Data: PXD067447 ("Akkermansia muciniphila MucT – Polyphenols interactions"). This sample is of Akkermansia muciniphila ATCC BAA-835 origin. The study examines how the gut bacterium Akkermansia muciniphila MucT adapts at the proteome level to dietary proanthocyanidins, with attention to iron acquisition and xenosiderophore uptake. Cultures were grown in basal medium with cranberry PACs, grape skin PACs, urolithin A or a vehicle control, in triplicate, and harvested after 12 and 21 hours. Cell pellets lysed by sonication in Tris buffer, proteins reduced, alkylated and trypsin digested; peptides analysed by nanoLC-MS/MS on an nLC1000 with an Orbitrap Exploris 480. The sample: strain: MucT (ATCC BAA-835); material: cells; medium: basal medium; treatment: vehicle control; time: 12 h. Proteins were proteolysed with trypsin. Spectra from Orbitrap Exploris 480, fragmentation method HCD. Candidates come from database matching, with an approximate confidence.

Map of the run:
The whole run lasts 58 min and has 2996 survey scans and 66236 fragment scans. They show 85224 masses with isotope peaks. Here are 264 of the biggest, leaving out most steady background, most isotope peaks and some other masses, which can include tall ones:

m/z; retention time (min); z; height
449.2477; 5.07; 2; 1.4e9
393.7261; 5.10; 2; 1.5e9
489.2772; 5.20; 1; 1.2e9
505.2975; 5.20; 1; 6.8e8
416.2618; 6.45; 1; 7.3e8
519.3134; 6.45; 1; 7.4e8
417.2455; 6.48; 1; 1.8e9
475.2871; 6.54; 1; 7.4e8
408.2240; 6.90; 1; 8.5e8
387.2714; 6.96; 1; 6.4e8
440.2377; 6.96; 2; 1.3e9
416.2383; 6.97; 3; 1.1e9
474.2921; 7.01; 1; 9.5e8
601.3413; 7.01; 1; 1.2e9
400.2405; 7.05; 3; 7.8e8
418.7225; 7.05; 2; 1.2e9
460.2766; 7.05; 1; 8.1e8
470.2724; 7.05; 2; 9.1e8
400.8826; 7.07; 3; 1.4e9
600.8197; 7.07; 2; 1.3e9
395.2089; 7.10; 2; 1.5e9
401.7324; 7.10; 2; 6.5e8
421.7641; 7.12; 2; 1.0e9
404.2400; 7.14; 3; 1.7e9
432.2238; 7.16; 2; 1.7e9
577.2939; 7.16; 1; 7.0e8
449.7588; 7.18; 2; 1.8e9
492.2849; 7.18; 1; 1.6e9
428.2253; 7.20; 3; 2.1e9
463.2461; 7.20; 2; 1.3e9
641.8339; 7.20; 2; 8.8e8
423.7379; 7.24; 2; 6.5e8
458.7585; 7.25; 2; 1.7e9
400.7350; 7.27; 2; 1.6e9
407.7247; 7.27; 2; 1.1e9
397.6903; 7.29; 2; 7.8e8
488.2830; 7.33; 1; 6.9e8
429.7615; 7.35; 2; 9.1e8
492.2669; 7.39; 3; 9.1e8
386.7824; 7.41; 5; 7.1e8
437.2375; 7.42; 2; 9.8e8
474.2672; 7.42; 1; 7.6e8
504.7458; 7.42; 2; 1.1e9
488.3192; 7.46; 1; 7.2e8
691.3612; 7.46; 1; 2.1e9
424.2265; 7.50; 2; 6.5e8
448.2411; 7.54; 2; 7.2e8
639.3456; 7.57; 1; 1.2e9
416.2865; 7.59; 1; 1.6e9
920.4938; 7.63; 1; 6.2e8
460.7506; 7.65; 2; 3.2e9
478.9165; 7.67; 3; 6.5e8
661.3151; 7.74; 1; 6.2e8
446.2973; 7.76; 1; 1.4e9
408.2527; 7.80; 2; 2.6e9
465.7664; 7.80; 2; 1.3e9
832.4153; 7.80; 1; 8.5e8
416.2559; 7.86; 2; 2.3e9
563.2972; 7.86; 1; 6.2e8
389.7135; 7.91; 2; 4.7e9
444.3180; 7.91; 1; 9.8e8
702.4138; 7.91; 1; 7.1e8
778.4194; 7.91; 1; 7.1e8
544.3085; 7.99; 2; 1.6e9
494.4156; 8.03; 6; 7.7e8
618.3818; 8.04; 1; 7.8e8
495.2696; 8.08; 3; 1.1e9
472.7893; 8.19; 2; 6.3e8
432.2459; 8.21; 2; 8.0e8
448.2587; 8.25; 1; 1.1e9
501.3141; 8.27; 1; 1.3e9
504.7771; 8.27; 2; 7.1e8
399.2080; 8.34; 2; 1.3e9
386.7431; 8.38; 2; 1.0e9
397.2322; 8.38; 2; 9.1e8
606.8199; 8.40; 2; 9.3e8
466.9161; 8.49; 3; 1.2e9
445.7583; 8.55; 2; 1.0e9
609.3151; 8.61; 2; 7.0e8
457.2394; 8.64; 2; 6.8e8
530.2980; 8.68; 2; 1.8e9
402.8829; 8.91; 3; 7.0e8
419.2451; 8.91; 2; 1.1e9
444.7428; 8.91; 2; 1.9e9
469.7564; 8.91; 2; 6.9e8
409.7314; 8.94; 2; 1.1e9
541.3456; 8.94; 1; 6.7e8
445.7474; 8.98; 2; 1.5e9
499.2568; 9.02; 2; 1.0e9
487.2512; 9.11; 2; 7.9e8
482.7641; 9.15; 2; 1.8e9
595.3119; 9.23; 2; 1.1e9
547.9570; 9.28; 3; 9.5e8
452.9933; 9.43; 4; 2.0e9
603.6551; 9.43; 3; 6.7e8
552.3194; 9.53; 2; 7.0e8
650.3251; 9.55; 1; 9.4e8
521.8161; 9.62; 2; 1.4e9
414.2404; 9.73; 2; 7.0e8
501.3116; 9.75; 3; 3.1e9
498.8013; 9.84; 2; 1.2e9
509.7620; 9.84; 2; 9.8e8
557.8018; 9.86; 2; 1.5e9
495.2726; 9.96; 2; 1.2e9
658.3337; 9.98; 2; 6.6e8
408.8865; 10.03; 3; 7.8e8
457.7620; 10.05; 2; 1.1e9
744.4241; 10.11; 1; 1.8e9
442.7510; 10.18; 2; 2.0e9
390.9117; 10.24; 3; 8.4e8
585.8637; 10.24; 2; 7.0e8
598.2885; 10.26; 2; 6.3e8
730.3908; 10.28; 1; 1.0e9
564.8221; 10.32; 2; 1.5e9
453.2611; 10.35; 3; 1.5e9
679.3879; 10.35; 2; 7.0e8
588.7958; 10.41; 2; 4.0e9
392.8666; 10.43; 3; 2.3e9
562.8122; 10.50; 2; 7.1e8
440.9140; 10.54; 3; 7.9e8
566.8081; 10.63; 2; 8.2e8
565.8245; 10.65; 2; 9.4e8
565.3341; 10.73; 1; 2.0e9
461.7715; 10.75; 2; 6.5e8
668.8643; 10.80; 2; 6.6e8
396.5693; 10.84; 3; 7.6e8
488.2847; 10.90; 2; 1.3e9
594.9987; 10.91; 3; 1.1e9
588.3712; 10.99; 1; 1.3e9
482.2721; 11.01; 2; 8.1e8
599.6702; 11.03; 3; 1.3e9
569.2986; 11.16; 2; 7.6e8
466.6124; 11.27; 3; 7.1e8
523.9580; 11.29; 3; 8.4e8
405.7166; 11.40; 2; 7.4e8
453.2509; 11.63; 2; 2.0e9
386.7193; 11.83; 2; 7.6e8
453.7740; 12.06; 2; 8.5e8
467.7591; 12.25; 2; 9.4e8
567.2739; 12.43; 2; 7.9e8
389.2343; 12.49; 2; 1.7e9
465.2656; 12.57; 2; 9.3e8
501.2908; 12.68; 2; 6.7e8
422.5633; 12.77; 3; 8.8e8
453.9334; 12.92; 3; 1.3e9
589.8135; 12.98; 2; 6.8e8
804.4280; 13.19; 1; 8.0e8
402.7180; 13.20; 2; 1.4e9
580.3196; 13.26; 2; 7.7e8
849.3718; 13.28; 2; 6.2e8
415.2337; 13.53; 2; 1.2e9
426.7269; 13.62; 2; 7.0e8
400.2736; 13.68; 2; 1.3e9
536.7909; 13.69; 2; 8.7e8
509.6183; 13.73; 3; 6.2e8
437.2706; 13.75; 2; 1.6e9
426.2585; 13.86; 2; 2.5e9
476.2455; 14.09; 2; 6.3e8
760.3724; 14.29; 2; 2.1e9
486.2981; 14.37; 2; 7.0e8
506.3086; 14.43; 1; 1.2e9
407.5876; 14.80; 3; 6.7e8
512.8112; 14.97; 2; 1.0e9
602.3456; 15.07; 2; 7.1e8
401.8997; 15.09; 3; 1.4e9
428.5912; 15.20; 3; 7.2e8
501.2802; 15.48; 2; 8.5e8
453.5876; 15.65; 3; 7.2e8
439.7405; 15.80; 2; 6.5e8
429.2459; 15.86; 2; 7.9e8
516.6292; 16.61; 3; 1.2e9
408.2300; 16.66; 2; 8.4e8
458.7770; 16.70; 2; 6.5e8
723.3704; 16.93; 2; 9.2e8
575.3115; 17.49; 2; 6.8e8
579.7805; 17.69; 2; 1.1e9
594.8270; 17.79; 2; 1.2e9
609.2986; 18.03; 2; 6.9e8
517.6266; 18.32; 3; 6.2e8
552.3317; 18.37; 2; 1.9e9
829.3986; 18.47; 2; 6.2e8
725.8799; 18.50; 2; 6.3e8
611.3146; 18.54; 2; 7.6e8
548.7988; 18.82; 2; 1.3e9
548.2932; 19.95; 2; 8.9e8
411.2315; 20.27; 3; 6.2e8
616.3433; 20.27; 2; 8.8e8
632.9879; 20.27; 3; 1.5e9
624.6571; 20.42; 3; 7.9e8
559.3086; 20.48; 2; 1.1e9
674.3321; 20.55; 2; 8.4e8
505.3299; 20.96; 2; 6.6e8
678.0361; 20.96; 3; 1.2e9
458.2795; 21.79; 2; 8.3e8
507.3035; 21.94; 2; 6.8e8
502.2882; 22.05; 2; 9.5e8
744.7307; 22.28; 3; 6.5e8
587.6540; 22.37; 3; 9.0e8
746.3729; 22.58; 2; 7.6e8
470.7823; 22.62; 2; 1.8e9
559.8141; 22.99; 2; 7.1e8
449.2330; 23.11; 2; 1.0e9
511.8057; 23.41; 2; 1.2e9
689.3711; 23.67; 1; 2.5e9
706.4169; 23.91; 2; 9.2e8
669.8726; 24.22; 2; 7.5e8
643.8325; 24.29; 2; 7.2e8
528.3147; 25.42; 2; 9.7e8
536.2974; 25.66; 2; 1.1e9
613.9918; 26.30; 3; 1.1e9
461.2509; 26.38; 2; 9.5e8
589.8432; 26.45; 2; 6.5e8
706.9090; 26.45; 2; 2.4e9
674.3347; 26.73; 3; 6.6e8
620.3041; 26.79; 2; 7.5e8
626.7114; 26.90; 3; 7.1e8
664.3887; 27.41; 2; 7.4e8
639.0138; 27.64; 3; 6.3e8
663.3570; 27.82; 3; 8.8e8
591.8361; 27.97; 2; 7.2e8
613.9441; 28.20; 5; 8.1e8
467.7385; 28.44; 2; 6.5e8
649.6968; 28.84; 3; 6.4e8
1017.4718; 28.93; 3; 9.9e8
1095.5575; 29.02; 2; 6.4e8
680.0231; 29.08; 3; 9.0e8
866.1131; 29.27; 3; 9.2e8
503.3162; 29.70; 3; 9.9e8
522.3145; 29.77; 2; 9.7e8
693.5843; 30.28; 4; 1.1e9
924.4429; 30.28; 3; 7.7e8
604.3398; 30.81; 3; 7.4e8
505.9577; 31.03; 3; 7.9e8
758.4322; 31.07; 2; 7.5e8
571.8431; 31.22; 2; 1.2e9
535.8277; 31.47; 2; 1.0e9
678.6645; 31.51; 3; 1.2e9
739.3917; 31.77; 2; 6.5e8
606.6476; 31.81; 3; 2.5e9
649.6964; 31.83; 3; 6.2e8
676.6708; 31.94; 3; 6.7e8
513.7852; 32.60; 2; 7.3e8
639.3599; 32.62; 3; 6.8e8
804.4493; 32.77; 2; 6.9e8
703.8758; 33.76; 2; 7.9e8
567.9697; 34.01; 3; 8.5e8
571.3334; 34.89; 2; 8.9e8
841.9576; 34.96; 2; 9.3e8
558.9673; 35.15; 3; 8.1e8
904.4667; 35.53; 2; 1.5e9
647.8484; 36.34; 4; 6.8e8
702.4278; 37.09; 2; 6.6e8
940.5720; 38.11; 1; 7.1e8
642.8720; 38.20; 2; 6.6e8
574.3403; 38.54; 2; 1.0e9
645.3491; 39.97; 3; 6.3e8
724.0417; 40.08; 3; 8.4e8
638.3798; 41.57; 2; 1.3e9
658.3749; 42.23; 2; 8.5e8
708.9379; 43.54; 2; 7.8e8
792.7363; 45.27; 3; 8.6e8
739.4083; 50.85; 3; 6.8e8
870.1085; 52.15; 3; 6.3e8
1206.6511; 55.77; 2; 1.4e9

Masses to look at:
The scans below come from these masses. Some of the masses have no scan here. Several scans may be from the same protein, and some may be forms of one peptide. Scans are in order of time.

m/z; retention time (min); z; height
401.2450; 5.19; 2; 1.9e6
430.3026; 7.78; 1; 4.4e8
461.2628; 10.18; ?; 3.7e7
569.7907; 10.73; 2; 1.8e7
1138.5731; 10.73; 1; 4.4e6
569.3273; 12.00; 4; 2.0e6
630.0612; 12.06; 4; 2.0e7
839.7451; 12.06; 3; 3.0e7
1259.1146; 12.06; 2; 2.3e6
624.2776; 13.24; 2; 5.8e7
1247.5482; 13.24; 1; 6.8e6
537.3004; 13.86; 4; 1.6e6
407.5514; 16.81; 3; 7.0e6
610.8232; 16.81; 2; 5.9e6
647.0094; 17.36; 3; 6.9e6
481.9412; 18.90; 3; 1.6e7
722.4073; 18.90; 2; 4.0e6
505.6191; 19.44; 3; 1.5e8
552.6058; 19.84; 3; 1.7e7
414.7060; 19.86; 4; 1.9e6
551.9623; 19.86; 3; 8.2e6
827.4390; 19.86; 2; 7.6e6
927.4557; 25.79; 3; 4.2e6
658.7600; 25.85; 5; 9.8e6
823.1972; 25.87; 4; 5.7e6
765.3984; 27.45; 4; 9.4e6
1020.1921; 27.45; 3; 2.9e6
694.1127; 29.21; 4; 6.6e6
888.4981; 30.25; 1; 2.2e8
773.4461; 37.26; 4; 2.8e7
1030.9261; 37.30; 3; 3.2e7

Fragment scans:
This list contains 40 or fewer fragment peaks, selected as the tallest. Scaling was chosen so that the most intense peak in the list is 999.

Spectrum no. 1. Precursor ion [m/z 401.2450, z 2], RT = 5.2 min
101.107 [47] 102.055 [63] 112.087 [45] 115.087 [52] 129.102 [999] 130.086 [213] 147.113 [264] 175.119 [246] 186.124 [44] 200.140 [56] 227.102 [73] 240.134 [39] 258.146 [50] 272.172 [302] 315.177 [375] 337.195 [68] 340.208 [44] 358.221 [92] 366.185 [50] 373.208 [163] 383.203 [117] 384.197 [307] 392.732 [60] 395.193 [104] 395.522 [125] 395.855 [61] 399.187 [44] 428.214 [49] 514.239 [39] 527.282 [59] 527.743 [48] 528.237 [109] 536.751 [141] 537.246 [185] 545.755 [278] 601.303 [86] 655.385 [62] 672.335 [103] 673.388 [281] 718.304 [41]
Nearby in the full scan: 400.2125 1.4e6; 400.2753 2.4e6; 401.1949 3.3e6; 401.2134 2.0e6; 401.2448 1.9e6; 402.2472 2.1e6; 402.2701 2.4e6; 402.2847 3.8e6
Candidate: KPSDVKK (0.99)
Explained peaks:
147.113  y(1)
673.388  y(6)
337.195  y(6)^2+
428.214  b(4)
527.282  b(5)
129.102  y(1)-H2O
130.086  y(1)-NH3
101.107  a(1)
392.732  prec-NH3^2+

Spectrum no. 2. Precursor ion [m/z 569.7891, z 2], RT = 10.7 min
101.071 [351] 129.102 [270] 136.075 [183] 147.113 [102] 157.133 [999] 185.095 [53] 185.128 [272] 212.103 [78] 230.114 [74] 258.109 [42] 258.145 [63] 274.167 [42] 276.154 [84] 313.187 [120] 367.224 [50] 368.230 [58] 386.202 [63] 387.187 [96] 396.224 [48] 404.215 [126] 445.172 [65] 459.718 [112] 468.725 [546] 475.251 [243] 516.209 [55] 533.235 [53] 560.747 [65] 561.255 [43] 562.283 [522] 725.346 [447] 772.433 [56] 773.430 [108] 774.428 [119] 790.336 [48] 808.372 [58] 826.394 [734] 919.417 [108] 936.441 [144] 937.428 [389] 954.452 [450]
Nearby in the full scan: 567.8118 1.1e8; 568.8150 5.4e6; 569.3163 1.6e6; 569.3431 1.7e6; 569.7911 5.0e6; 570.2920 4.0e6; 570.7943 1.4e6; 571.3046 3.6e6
Candidate: AIQTYSAQEK (0.99)
Explained peaks:
147.113  y(1)
276.154  y(2)
404.215  y(3)
475.251  y(4)
562.283  y(5)
725.346  y(6)
826.394  y(7)
954.452  y(8)
185.128  b(2)
313.187  b(3)
129.102  y(1)-H2O
258.145  y(2)-H2O
386.202  y(3)-H2O
387.187  y(3)-NH3
936.441  y(8)-H2O
937.428  y(8)-NH3
468.725  y(8)-H2O^2+
396.224  b(4)-H2O
157.133  a(2)
212.103  int. QT-H2O
230.114  int. QT
258.109  int. QE
101.071  immonium Q
136.075  immonium Y

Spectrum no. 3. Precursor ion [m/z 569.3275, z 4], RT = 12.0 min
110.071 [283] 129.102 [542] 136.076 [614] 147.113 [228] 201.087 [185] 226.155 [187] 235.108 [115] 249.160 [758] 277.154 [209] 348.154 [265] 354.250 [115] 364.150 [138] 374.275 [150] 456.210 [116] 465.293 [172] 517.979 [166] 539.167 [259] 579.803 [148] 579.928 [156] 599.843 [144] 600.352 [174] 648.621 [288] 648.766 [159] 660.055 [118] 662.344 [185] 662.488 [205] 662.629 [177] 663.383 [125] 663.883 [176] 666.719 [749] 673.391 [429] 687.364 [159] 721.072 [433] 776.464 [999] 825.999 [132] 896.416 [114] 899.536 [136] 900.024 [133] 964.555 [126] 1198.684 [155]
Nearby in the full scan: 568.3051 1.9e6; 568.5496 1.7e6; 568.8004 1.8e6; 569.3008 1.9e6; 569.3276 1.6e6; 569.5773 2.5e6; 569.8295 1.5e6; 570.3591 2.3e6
Candidate: IYAEFVPKKPGDKKPSDVKK (0.99)
Explained peaks:
147.113  y(1)
374.275  y(3)
673.391  y(6)
465.293  y(8)^2+
1198.684  y(11)
599.843  y(11)^2+
663.883  y(12)^2+
776.464  y(14)^2+
517.979  y(14)^3+
825.999  y(15)^2+
899.536  y(16)^2+
666.719  y(18)^3+
721.072  y(19)^3+
277.154  b(2)
129.102  y(1)-H2O
249.160  a(2)
201.087  int. AE
226.155  int. PK
235.108  int. YA
348.154  int. AEF
354.250  int. PKK
364.150  int. YAE
136.076  immonium Y

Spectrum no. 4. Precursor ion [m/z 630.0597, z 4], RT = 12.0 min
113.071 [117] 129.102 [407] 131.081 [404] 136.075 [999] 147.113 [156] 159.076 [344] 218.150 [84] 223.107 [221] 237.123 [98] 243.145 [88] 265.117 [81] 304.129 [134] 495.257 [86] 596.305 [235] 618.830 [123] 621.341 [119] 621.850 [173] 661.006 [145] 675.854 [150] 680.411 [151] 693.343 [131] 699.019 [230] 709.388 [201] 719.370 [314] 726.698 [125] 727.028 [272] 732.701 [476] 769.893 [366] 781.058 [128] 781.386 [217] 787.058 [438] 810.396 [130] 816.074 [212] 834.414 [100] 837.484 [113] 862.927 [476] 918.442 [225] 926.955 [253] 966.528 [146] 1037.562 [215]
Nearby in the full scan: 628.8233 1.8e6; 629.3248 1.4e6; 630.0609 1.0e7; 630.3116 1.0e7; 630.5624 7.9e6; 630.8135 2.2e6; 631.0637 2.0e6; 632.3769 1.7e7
Candidate: ASYTNKQGETSNAQAEKITYNAK (0.99)
Explained peaks:
147.113  y(1)
218.150  y(2)
495.257  y(4)
596.305  y(5)
709.388  y(6)
837.484  y(7)
966.528  y(8)
1037.562  y(9)
618.830  y(11)^2+
675.854  y(12)^2+
719.370  y(13)^2+
769.893  y(14)^2+
834.414  y(15)^2+
862.927  y(16)^2+
926.955  y(17)^2+
661.006  y(18)^3+
699.019  y(19)^3+
732.701  y(20)^3+
787.058  y(21)^3+
816.074  y(22)^3+
159.076  b(2)
129.102  y(1)-H2O
918.442  y(17)-NH3^2+
304.129  b(3)-H2O
131.081  a(2)
237.123  int. YT-CO
243.145  int. NK
265.117  int. YT
136.075  immonium Y

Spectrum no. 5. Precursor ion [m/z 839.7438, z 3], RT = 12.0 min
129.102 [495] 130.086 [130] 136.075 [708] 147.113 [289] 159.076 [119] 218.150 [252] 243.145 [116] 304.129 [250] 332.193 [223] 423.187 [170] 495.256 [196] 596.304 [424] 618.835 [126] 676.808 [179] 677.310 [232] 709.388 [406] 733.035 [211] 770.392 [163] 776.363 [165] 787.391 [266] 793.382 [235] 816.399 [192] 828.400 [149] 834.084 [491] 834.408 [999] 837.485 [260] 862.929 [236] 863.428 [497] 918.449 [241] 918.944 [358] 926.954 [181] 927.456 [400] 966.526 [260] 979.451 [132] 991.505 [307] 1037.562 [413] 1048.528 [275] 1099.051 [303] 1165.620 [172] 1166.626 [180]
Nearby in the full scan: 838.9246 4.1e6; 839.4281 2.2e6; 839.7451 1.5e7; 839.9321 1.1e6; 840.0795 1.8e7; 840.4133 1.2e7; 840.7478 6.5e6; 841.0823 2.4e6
Same neutral mass as scan 4, in a different charge state and at about the same time. Recurring here: scan 4's y(6), y(7), y(8), y(9), y(11)^2+, y(15)^2+, y(16)^2+ and y(17)^2+.
Candidate: ASYTNKQGETSNAQAEKITYNAK (0.99)
Explained peaks:
147.113  y(1)
218.150  y(2)
332.193  y(3)
495.256  y(4)
596.304  y(5)
709.388  y(6)
837.485  y(7)
966.526  y(8)
1037.562  y(9)
1165.620  y(10)
618.835  y(11)^2+
834.408  y(15)^2+
862.929  y(16)^2+
926.954  y(17)^2+
159.076  b(2)
423.187  b(4)
793.382  b(7)
979.451  b(9)
676.808  b(13)^2+
776.363  b(15)^2+
129.102  y(1)-H2O
130.086  y(1)-NH3
918.449  y(17)-NH3^2+
304.129  b(3)-H2O
243.145  int. NK
136.075  immonium Y
677.310  b(13)^2+ isotope
918.944  y(17)-NH3^2+ isotope
927.456  y(17)^2+ isotope
1166.626  y(10) isotope

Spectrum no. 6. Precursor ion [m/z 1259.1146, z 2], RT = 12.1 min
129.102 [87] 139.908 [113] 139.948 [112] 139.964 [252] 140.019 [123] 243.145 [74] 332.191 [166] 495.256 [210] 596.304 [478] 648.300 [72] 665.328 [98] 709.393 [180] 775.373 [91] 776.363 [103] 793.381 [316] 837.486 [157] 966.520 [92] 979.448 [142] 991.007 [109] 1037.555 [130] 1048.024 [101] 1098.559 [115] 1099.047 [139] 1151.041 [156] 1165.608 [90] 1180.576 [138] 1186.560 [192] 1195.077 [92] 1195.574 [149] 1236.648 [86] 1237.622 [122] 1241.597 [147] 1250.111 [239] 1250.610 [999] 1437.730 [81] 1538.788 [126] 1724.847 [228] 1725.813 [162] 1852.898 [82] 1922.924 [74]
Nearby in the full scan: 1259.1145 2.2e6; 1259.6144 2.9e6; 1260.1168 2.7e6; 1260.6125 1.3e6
The same neutral mass as scan 4, in a different charge state and at about the same time. Recurring here: that scan's y(4), y(5), y(6), y(7), y(8) and y(9).
Candidate: ASYTNKQGETSNAQAEKITYNAK (0.99)
Explained peaks:
332.191  y(3)
495.256  y(4)
596.304  y(5)
709.393  y(6)
837.486  y(7)
966.520  y(8)
1037.555  y(9)
1165.608  y(10)
1236.648  y(11)
1437.730  y(13)
1538.788  y(14)
1724.847  y(16)
1852.898  y(17)
991.007  y(18)^2+
1048.024  y(19)^2+
1098.559  y(20)^2+
665.328  b(6)
793.381  b(7)
979.448  b(9)
776.363  b(15)^2+
129.102  y(1)-H2O
648.300  b(6)-NH3
775.373  b(7)-H2O
1250.111  prec-H2O^2+
1250.610  prec-NH3^2+
243.145  int. NK

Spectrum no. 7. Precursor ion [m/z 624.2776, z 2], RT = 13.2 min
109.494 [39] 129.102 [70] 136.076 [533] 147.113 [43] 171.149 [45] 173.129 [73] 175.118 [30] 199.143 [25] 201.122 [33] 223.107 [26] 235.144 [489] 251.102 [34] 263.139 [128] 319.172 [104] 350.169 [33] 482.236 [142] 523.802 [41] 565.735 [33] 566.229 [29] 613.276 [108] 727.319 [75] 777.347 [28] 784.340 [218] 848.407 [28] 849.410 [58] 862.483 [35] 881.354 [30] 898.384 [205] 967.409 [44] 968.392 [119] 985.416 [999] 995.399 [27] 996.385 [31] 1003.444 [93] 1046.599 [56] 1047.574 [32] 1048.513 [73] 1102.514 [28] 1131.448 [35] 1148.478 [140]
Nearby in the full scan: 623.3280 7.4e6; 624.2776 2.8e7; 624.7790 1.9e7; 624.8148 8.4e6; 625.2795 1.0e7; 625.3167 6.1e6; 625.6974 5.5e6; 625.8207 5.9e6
Candidate: VYSNGNMYGSR (0.99)
Explained peaks:
175.118  y(1)
319.172  y(3)
482.236  y(4)
613.276  y(5)
727.319  y(6)
784.340  y(7)
898.384  y(8)
985.416  y(9)
1148.478  y(10)
263.139  b(2)
350.169  b(3)
881.354  y(8)-NH3
967.409  y(9)-H2O
1131.448  y(10)-NH3
565.735  y(10)-H2O^2+
566.229  y(10)-NH3^2+
968.392  b(9)-H2O
235.144  a(2)
223.107  int. YS-CO
251.102  int. YS
136.076  immonium Y

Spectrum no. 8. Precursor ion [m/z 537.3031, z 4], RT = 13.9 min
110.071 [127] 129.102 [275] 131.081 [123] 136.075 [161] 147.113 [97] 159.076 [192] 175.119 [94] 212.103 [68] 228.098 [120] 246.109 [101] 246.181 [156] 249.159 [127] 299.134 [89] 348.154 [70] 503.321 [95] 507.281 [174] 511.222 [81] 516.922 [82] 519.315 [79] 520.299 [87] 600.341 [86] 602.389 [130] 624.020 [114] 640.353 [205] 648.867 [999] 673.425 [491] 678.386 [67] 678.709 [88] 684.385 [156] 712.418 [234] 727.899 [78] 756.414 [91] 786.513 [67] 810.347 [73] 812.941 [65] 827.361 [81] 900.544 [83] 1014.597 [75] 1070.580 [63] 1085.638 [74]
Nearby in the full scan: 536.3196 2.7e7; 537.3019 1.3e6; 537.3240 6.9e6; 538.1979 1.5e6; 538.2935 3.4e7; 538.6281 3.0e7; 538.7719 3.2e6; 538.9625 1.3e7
Relative to scan 3, the neutral mass is about 128.10 Da lighter. Recurring here: that scan's y(1). Shifted by that mass, divided by the ion's charge: that scan's y(3) to 246.181 (y(2) here), y(11) to 1070.580 (y(10) here), y(14)^2+ to 712.418 (y(13)^2+ here), y(18)^3+ to 624.020 (y(17)^3+ here).
Candidate: IYAEFVPKKPGDKKPSDVK (0.90)
Explained peaks:
147.113  y(1)
246.181  y(2)
1070.580  y(10)
712.418  y(13)^2+
600.341  y(16)^3+
624.020  y(17)^3+
129.102  y(1)-H2O
249.159  a(2)
136.075  immonium Y
Likely co-fragmented peptide: TGSAPNANNIAVEKVK, 3+, precursor 538.29. Ions: b(2) 159.076, b(3) 246.109, y(4) 503.321, y(5) 602.389, y(6) 673.425, y(7) 786.513, b(9) 827.361, y(9) 1014.597, y(10) 1085.638

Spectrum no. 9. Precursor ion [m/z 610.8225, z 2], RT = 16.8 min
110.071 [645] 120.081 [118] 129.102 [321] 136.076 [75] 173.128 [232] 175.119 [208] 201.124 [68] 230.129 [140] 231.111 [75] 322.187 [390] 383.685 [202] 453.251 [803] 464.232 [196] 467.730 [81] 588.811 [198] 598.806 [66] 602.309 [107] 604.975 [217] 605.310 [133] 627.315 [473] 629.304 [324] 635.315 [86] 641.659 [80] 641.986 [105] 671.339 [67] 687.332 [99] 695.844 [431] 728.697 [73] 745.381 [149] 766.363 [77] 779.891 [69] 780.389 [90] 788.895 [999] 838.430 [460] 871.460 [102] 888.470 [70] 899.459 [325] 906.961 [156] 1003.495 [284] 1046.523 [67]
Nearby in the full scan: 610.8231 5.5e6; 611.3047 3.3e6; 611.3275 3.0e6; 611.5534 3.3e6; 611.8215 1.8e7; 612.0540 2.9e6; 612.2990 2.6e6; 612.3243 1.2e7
Candidate: TVDGRIQEFR (0.90)
Explained peaks:
175.119  y(1)
322.187  y(2)
453.251  y(7)^2+
201.124  b(2)
899.459  b(8)
1046.523  b(9)
888.470  y(7)-NH3
1003.495  y(8)-NH3
173.128  a(2)
871.460  a(8)
602.309  prec-NH3^2+
120.081  immonium F

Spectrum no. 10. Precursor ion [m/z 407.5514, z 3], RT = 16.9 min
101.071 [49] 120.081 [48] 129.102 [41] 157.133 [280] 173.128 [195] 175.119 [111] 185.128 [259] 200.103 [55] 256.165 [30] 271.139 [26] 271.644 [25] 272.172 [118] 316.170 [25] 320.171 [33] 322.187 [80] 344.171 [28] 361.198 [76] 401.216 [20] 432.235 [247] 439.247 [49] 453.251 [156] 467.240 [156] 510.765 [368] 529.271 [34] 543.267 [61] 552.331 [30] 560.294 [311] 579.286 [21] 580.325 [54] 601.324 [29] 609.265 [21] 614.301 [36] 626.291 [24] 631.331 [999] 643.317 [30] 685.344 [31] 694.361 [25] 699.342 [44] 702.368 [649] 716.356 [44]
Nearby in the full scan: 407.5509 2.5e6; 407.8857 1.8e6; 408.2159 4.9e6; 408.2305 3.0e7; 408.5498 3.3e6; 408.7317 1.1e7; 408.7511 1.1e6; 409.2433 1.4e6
The same neutral mass as scan 9, at another charge and at about the same time. Recurring here: that scan's y(1), y(2) and y(7)^2+.
Candidate: TVDGRIQEFR (0.99)
Explained peaks:
175.119  y(1)
322.187  y(2)
579.286  y(4)
453.251  y(7)^2+
510.765  y(8)^2+
560.294  y(9)^2+
529.271  b(5)
173.128  a(2)
101.071  immonium Q
120.081  immonium F
Likely co-fragmented peptide: LAAQAWR, 2+, precursor 408.23. Ions: b(2) 185.128, b(3) 256.165, y(2) 361.198, y(3) 432.235, y(5) 631.331, y(6) 702.368

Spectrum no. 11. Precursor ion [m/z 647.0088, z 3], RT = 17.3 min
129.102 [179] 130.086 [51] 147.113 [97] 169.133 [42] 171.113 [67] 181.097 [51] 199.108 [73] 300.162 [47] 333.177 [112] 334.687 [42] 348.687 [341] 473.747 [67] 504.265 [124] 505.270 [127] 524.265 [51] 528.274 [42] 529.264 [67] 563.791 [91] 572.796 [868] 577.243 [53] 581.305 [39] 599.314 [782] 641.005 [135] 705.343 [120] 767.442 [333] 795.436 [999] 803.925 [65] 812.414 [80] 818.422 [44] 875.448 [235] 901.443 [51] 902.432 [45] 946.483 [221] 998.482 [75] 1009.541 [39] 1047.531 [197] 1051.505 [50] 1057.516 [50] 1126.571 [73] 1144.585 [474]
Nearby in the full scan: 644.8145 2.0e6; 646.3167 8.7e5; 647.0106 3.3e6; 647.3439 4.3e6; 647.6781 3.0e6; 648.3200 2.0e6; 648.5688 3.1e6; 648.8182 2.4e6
Candidate: ERELAPVPTAGLKEDGEK (0.99)
Explained peaks:
147.113  y(1)
333.177  y(3)
577.243  y(5)
705.343  y(6)
818.422  y(7)
875.448  y(8)
946.483  y(9)
473.747  y(9)^2+
1047.531  y(10)
524.265  y(10)^2+
1144.585  y(11)
572.796  y(11)^2+
528.274  b(4)
599.314  b(5)
300.162  b(5)^2+
348.687  b(6)^2+
795.436  b(7)
803.925  b(15)^2+
129.102  y(1)-H2O
130.086  y(1)-NH3
1126.571  y(11)-H2O
563.791  y(11)-H2O^2+
581.305  b(5)-H2O
767.442  a(7)
641.005  prec-H2O^3+
171.113  int. GL
181.097  int. PT-H2O
199.108  int. PT

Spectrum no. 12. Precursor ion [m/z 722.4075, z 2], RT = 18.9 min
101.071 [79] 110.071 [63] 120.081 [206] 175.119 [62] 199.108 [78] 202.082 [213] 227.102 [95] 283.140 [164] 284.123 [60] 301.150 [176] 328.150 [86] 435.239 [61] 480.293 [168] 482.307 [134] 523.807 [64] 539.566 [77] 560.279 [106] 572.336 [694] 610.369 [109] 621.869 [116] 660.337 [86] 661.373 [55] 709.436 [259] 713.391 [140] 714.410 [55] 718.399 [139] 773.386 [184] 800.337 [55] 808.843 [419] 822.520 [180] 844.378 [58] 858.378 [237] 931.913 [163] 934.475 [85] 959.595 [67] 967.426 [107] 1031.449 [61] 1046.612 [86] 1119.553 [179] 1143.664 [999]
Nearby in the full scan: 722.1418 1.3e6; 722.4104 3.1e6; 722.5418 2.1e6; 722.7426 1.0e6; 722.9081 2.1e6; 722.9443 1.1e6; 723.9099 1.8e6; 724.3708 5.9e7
Candidate: NSVPSHIVQPLPR (0.99)
Explained peaks:
175.119  y(1)
482.307  y(4)
610.369  y(5)
709.436  y(6)
822.520  y(7)
480.293  y(8)^2+
1046.612  y(9)
523.807  y(9)^2+
1143.664  y(10)
572.336  y(10)^2+
621.869  y(11)^2+
202.082  b(2)
301.150  b(3)
283.140  b(3)-H2O
284.123  b(3)-NH3
435.239  int. PSHI
101.071  immonium Q
110.071  immonium H

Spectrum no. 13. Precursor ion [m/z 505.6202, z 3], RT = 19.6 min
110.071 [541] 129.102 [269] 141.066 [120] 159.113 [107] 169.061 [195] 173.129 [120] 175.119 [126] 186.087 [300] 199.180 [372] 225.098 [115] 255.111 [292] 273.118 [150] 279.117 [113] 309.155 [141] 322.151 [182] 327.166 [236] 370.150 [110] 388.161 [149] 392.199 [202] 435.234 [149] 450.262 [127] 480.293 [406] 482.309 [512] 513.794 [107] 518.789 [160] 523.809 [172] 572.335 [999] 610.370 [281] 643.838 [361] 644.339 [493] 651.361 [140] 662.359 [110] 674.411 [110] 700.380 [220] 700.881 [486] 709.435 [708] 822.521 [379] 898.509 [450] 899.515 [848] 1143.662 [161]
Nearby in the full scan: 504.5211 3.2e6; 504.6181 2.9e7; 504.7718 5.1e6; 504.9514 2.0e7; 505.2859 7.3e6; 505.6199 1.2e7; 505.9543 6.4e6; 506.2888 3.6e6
Against scan 12, this peptide measures about 71.04 Da heavier. Recurring here: scan 12's y(4), y(5), y(6), y(7), y(8)^2+, y(9)^2+, y(10) and y(10)^2+. Moved by the same mass: that scan's b(2) to 273.118 (b(3) here).
Candidate: ANSVPSHIVQPLPR (0.99)
Explained peaks:
175.119  y(1)
482.309  y(4)
610.370  y(5)
709.435  y(6)
822.521  y(7)
480.293  y(8)^2+
523.809  y(9)^2+
1143.662  y(10)
572.335  y(10)^2+
186.087  b(2)
273.118  b(3)
169.061  b(2)-NH3
255.111  b(3)-H2O
662.359  b(13)-NH3^2+
225.098  int. SH
322.151  int. PSH
435.234  int. PSHI
110.071  immonium H

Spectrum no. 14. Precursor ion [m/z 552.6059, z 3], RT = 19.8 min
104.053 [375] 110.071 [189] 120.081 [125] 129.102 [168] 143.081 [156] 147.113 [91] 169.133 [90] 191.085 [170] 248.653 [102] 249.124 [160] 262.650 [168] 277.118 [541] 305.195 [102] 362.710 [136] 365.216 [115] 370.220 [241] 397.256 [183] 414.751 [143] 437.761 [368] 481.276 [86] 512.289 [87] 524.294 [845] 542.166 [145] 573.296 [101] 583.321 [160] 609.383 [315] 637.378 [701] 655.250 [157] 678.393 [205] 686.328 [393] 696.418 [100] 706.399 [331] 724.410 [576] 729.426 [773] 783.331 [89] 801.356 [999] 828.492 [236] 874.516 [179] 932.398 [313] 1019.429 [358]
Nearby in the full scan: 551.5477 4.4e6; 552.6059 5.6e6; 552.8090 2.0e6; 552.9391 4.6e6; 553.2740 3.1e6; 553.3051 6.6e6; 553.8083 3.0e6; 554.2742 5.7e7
Candidate: VRNPGLSMDCADHLK (0.99)
Explained peaks:
147.113  y(1)
397.256  y(3)
583.321  y(5)
686.328  y(6)
801.356  y(7)
932.398  y(8)
1019.429  y(9)
370.220  b(3)
524.294  b(5)
262.650  b(5)^2+
637.378  b(6)
724.410  b(7)
362.710  b(7)^2+
129.102  y(1)-H2O
120.081  b(2)-NH3^2+
706.399  b(7)-H2O
609.383  a(6)
696.418  a(7)
104.053  immonium M
110.071  immonium H

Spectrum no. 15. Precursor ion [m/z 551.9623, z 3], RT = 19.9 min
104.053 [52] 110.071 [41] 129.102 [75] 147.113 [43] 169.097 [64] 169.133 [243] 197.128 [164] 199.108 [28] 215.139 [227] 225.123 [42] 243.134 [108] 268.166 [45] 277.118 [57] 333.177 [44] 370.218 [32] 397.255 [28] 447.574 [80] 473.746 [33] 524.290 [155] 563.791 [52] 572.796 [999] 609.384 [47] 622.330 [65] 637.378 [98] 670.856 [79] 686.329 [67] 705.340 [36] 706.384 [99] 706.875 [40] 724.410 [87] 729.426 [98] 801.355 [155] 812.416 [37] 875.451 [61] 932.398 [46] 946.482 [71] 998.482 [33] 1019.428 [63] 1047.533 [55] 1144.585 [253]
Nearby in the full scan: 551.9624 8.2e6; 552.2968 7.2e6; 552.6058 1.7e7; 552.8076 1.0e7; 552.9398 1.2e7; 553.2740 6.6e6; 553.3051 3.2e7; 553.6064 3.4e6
Compared with scan 11, this peptide measures about 285.14 Da lighter. Recurring here: scan 11's y(3), y(6), y(8), y(9), y(9)^2+, y(10), y(11) and y(11)^2+. Shifted by that mass: scan 11's b(4) to 243.134 (b(2) here).
Candidate: ELAPVPTAGLKEDGEK (0.99)
Explained peaks:
147.113  y(1)
333.177  y(3)
705.340  y(6)
875.451  y(8)
946.482  y(9)
473.746  y(9)^2+
1047.533  y(10)
1144.585  y(11)
572.796  y(11)^2+
622.330  y(12)^2+
670.856  y(13)^2+
447.574  y(13)^3+
243.134  b(2)
129.102  y(1)-H2O
563.791  y(11)-H2O^2+
225.123  b(2)-H2O
215.139  a(2)
169.097  int. AP
169.133  int. PV-CO
197.128  int. PV
199.108  int. PT
268.166  int. APV
Likely co-fragmented peptide: VRNPGLSMDCADHLK, 3+, precursor 552.61. Ions: b(3) 370.218, y(3) 397.255, b(5) 524.290, b(6) 637.378, y(6) 686.329, b(7) 724.410, y(7) 801.355, y(8) 932.398, y(9) 1019.428

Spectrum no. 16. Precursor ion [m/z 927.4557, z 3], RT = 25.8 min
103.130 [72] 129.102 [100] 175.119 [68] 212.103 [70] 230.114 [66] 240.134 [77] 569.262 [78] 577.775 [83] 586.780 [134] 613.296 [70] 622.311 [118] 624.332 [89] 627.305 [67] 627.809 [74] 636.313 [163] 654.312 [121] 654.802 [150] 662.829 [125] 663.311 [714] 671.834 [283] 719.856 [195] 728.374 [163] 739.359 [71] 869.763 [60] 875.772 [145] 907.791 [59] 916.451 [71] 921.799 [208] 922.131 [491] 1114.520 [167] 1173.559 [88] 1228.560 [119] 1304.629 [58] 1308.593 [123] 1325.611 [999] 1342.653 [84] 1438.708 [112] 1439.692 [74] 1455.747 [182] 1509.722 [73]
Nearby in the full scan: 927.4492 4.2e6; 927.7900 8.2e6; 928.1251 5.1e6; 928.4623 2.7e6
Candidate: EKGKEENQTQVALPNGGNFDYNSIK (0.90)
Explained peaks:
624.332  y(5)
739.359  y(6)
1114.520  y(10)
1228.560  y(11)
1325.611  y(12)
663.311  y(12)^2+
1438.708  y(13)
719.856  y(13)^2+
1509.722  y(14)
586.780  b(10)^2+
636.313  b(11)^2+
1342.653  b(12)
671.834  b(12)^2+
1455.747  b(13)
728.374  b(13)^2+
129.102  y(1)-H2O
1308.593  y(12)-NH3
654.312  y(12)-H2O^2+
654.802  y(12)-NH3^2+
240.134  b(2)-H2O
577.775  b(10)-H2O^2+
627.305  b(11)-H2O^2+
627.809  b(11)-NH3^2+
662.829  b(12)-H2O^2+
212.103  int. PN
230.114  int. QT

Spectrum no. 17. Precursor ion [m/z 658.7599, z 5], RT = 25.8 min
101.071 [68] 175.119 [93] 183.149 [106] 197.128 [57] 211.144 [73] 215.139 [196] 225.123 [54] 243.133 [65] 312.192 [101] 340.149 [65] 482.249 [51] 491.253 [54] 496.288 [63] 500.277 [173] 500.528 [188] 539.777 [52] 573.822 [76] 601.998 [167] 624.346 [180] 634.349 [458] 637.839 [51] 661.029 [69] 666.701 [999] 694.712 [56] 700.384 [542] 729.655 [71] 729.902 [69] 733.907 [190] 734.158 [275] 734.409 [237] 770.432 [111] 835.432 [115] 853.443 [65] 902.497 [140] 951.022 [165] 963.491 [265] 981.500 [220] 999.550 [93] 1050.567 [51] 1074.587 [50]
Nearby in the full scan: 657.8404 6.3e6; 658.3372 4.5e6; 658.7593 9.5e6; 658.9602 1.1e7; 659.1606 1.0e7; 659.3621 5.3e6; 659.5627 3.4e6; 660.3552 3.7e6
Candidate: ELDPRLEQPLTPPPHIVRPLTEEETARR (0.90)
Explained peaks:
175.119  y(1)
902.497  y(15)^2+
601.998  y(15)^3+
951.022  y(16)^2+
634.349  y(16)^3+
999.550  y(17)^2+
666.701  y(17)^3+
700.384  y(18)^3+
770.432  y(20)^3+
243.133  b(2)
853.443  b(7)
981.500  b(8)
491.253  b(8)^2+
539.777  b(9)^2+
225.123  b(2)-H2O
340.149  b(3)-H2O
835.432  b(7)-H2O
482.249  b(8)-H2O^2+
637.839  b(11)-H2O^2+
215.139  a(2)
183.149  int. PL-CO
211.144  int. PL
312.192  int. PLT
496.288  int. PRLE
624.346  int. PRLEQ
101.071  immonium Q

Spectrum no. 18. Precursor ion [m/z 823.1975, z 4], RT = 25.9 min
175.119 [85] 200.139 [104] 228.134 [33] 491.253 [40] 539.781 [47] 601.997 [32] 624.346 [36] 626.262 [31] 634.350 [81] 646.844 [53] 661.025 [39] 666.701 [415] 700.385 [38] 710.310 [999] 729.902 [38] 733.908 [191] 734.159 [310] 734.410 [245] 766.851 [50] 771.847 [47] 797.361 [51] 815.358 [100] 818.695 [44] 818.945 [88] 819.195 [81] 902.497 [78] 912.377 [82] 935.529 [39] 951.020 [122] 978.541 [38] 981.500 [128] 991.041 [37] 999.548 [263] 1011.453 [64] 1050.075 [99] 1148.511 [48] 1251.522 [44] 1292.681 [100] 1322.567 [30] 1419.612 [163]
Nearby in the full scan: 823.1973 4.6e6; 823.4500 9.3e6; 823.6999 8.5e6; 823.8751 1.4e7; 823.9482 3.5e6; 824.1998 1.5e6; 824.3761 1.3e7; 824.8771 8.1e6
The same neutral mass as scan 17, at another charge and at about the same time. Shared peaks include scan 17's y(1), y(15)^2+, y(15)^3+, y(16)^2+, y(16)^3+, y(17)^2+, y(17)^3+ and y(18)^3+.
Candidate: ELDPRLEQPLTPPPHIVRPLTEEETARR (0.90)
Explained peaks:
175.119  y(1)
902.497  y(15)^2+
601.997  y(15)^3+
951.020  y(16)^2+
634.350  y(16)^3+
999.548  y(17)^2+
666.701  y(17)^3+
1050.075  y(18)^2+
700.385  y(18)^3+
733.908  y(25)^4+
981.500  b(8)
491.253  b(8)^2+
539.781  b(9)^2+
1292.681  b(11)
646.844  b(11)^2+
991.041  y(17)-NH3^2+
818.695  prec-H2O^4+
818.945  prec-NH3^4+
624.346  int. PRLEQ
734.159  y(25)^4+ isotope
734.410  y(25)^4+ 2nd isotope
819.195  prec-NH3^4+ isotope
Likely co-fragmented peptide: NLPACHVDTGMGFER, 2+, precursor 823.88. Ions: b(2) 228.134, y(7) 797.361, y(9) 1011.453, y(10) 1148.511, y(11) 1251.522, y(12) 1322.567, y(13) 1419.612

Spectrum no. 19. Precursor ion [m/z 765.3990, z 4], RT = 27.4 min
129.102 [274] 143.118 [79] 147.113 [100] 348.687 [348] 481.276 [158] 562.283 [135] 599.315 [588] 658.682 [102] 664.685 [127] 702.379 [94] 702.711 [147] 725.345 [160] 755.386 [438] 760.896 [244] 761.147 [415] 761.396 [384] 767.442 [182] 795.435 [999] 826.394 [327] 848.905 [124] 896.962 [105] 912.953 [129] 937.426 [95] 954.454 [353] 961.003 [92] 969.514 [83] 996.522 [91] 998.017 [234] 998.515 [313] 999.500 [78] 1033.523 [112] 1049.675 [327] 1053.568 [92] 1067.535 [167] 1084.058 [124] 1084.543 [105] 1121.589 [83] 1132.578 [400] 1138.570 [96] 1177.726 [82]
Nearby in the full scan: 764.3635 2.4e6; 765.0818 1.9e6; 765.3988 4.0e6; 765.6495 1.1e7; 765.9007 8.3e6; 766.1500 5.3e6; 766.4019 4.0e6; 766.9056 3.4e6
Compared with scan 11, this peptide measures about 1119.56 Da heavier. Shared peaks include scan 11's b(5), b(6)^2+, b(7) and y(1). Moved by the same mass, divided by the ion's charge: scan 11's y(9)^2+ to 1033.523 (y(19)^2+ here), y(11)^2+ to 1132.578 (y(21)^2+ here).
Candidate: ERELAPVPTAGLKEDGEKAIQTYSAQEK (0.99)
Explained peaks:
147.113  y(1)
562.283  y(5)
725.345  y(6)
826.394  y(7)
954.454  y(8)
1067.535  y(9)
1138.570  y(10)
848.905  y(15)^2+
912.953  y(16)^2+
1033.523  y(19)^2+
1132.578  y(21)^2+
755.386  y(21)^3+
599.315  b(5)
348.687  b(6)^2+
795.435  b(7)
1121.589  b(11)
896.962  b(17)^2+
961.003  b(18)^2+
996.522  b(19)^2+
664.685  b(19)^3+
702.379  b(20)^3+
129.102  y(1)-H2O
937.426  y(8)-NH3
767.442  a(7)
760.896  prec-H2O^4+
761.147  prec-NH3^4+
702.711  b(20)^3+ isotope
761.396  prec-NH3^4+ isotope

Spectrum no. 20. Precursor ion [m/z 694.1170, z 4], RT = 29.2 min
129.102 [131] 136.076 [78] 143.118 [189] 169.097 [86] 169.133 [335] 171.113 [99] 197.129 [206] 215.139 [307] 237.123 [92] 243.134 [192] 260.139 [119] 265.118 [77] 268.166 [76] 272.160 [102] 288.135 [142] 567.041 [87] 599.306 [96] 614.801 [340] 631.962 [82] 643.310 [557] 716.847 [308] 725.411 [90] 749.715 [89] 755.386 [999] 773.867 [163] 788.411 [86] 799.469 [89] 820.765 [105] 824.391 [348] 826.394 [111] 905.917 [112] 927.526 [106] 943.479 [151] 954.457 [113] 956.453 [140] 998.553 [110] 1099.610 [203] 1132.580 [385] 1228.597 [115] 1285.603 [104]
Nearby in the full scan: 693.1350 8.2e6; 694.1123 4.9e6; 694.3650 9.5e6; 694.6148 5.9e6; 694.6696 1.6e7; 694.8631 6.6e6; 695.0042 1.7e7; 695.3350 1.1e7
Relative to scan 19, the neutral mass is about 285.13 Da lighter. Shared peaks include that scan's y(7), y(8), y(21)^2+ and y(21)^3+.
Candidate: ELAPVPTAGLKEDGEKAIQTYSAQEK (0.60)
Explained peaks:
826.394  y(7)
954.457  y(8)
1132.580  y(21)^2+
755.386  y(21)^3+
788.411  y(22)^3+
820.765  y(23)^3+
243.134  b(2)
129.102  y(1)-H2O
215.139  a(2)
268.166  int. APV
136.076  immonium Y

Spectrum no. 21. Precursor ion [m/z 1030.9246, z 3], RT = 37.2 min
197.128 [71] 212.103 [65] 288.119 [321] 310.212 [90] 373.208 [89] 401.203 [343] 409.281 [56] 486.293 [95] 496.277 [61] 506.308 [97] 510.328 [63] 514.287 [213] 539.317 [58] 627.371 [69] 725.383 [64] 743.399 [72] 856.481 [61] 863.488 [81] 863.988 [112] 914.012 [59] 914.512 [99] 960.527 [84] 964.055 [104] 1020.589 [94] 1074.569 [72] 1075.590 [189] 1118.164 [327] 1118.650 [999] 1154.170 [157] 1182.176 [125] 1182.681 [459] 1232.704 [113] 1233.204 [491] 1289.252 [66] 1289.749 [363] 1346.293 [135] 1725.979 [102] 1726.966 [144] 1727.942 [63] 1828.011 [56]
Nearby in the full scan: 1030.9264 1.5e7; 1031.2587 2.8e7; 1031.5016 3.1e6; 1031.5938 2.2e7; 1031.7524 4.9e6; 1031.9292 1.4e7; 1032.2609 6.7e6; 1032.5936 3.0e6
Candidate: TGEIILTGAPVIVTPDVIVKNPNKDAFIR (0.90)
Explained peaks:
506.308  y(4)
960.527  y(8)
1074.569  y(9)
1725.979  y(15)
914.012  y(16)^2+
1182.176  y(22)^2+
1232.704  y(23)^2+
1289.252  y(24)^2+
288.119  b(3)
401.203  b(4)
514.287  b(5)
627.371  b(6)
856.481  b(9)
496.277  b(5)-H2O
373.208  a(4)
486.293  a(5)
310.212  int. PVI
409.281  int. PVIV
510.328  int. PVIVT
914.512  y(16)^2+ isotope

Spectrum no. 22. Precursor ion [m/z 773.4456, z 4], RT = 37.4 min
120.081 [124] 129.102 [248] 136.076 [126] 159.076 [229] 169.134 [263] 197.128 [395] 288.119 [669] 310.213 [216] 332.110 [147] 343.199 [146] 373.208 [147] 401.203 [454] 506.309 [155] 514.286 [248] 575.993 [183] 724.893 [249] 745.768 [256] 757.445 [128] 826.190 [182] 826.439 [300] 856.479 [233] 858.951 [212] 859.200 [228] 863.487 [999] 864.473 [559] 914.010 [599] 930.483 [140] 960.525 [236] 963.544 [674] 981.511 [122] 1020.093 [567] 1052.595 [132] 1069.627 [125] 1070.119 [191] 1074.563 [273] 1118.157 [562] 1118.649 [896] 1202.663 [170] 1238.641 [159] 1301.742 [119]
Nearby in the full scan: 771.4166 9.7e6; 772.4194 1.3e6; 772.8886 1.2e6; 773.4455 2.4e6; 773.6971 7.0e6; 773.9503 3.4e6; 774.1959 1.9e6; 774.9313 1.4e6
The same neutral mass as scan 21, in a different charge state and at about the same time. Shared peaks include scan 21's b(3), b(4), b(5), b(9), y(4), y(8), y(9) and y(16)^2+.
Candidate: TGEIILTGAPVIVTPDVIVKNPNKDAFIR (0.98)
Explained peaks:
506.309  y(4)
960.525  y(8)
1074.563  y(9)
1202.663  y(10)
1301.742  y(11)
757.445  y(13)^2+
575.993  y(15)^3+
914.010  y(16)^2+
963.544  y(17)^2+
1020.093  y(18)^2+
1069.627  y(19)^2+
1118.157  y(20)^2+
745.768  y(20)^3+
159.076  b(2)
288.119  b(3)
401.203  b(4)
514.286  b(5)
856.479  b(9)
1052.595  b(11)
373.208  a(4)
169.134  int. PV-CO
197.128  int. PV
310.213  int. PVI
343.199  int. LTGA
120.081  immonium F

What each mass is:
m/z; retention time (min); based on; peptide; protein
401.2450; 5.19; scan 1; KPSDVKK; Organic solvent tolerance-like N-terminal domain-containing protein (B2UPY0)
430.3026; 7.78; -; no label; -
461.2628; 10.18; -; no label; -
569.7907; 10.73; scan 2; AIQTYSAQEK; Organic solvent tolerance-like N-terminal domain-containing protein (B2UPY0)
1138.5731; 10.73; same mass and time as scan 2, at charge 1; AIQTYSAQEK; Organic solvent tolerance-like N-terminal domain-containing protein (B2UPY0)
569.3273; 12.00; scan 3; IYAEFVPKKPGDKKPSDVKK; Organic solvent tolerance-like N-terminal domain-containing protein (B2UPY0)
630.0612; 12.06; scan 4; ASYTNKQGETSNAQAEKITYNAK; Organic solvent tolerance-like N-terminal domain-containing protein (B2UPY0)
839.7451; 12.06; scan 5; ASYTNKQGETSNAQAEKITYNAK; Organic solvent tolerance-like N-terminal domain-containing protein (B2UPY0)
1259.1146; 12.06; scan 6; ASYTNKQGETSNAQAEKITYNAK; Organic solvent tolerance-like N-terminal domain-containing protein (B2UPY0)
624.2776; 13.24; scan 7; VYSNGNMYGSR; Organic solvent tolerance-like N-terminal domain-containing protein (B2UPY0)
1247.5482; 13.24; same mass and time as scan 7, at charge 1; VYSNGNMYGSR; Organic solvent tolerance-like N-terminal domain-containing protein (B2UPY0)
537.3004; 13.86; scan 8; IYAEFVPKKPGDKKPSDVK; Organic solvent tolerance-like N-terminal domain-containing protein (B2UPY0)
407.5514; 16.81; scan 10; TVDGRIQEFR; Organic solvent tolerance-like N-terminal domain-containing protein (B2UPY0)
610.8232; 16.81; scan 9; TVDGRIQEFR; Organic solvent tolerance-like N-terminal domain-containing protein (B2UPY0)
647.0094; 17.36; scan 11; ERELAPVPTAGLKEDGEK; Organic solvent tolerance-like N-terminal domain-containing protein (B2UPY0)
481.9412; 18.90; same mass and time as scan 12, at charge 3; NSVPSHIVQPLPR; Organic solvent tolerance-like N-terminal domain-containing protein (B2UPY0)
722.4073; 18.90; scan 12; NSVPSHIVQPLPR; Organic solvent tolerance-like N-terminal domain-containing protein (B2UPY0)
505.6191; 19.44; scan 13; ANSVPSHIVQPLPR; Organic solvent tolerance-like N-terminal domain-containing protein (B2UPY0)
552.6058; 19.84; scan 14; VRNPGLSMDCADHLK; Organic solvent tolerance-like N-terminal domain-containing protein (B2UPY0)
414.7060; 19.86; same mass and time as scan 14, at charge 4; VRNPGLSMDCADHLK; Organic solvent tolerance-like N-terminal domain-containing protein (B2UPY0)
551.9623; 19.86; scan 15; ELAPVPTAGLKEDGEK; Organic solvent tolerance-like N-terminal domain-containing protein (B2UPY0)
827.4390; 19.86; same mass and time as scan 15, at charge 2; ELAPVPTAGLKEDGEK; Organic solvent tolerance-like N-terminal domain-containing protein (B2UPY0)
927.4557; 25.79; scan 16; EKGKEENQTQVALPNGGNFDYNSIK; Organic solvent tolerance-like N-terminal domain-containing protein (B2UPY0)
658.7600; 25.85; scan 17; ELDPRLEQPLTPPPHIVRPLTEEETARR; Organic solvent tolerance-like N-terminal domain-containing protein (B2UPY0)
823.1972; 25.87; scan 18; ELDPRLEQPLTPPPHIVRPLTEEETARR; Organic solvent tolerance-like N-terminal domain-containing protein (B2UPY0)
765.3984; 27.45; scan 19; ERELAPVPTAGLKEDGEKAIQTYSAQEK; Organic solvent tolerance-like N-terminal domain-containing protein (B2UPY0)
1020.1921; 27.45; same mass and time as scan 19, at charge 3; ERELAPVPTAGLKEDGEKAIQTYSAQEK; Organic solvent tolerance-like N-terminal domain-containing protein (B2UPY0)
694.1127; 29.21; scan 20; ELAPVPTAGLKEDGEKAIQTYSAQEK (uncertain); Organic solvent tolerance-like N-terminal domain-containing protein (B2UPY0), if the peptide is right
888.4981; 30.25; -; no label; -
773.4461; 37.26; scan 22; TGEIILTGAPVIVTPDVIVKNPNKDAFIR; Organic solvent tolerance-like N-terminal domain-containing protein (B2UPY0)
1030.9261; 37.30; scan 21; TGEIILTGAPVIVTPDVIVKNPNKDAFIR; Organic solvent tolerance-like N-terminal domain-containing protein (B2UPY0)

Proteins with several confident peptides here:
- Scans 1, 2, 3, 4, 5, 6, 7, 8, 9, 10, 11, 12, 13, 14, 15, 16, 17, 18, 19, 21 and 22: 16 peptides of Organic solvent tolerance-like N-terminal domain-containing protein (Amuc_0678, B2UPY0). These scans cover residues 20-99, 163-222 and 232-294 of its 319 residues. Scan 20 may belong here too.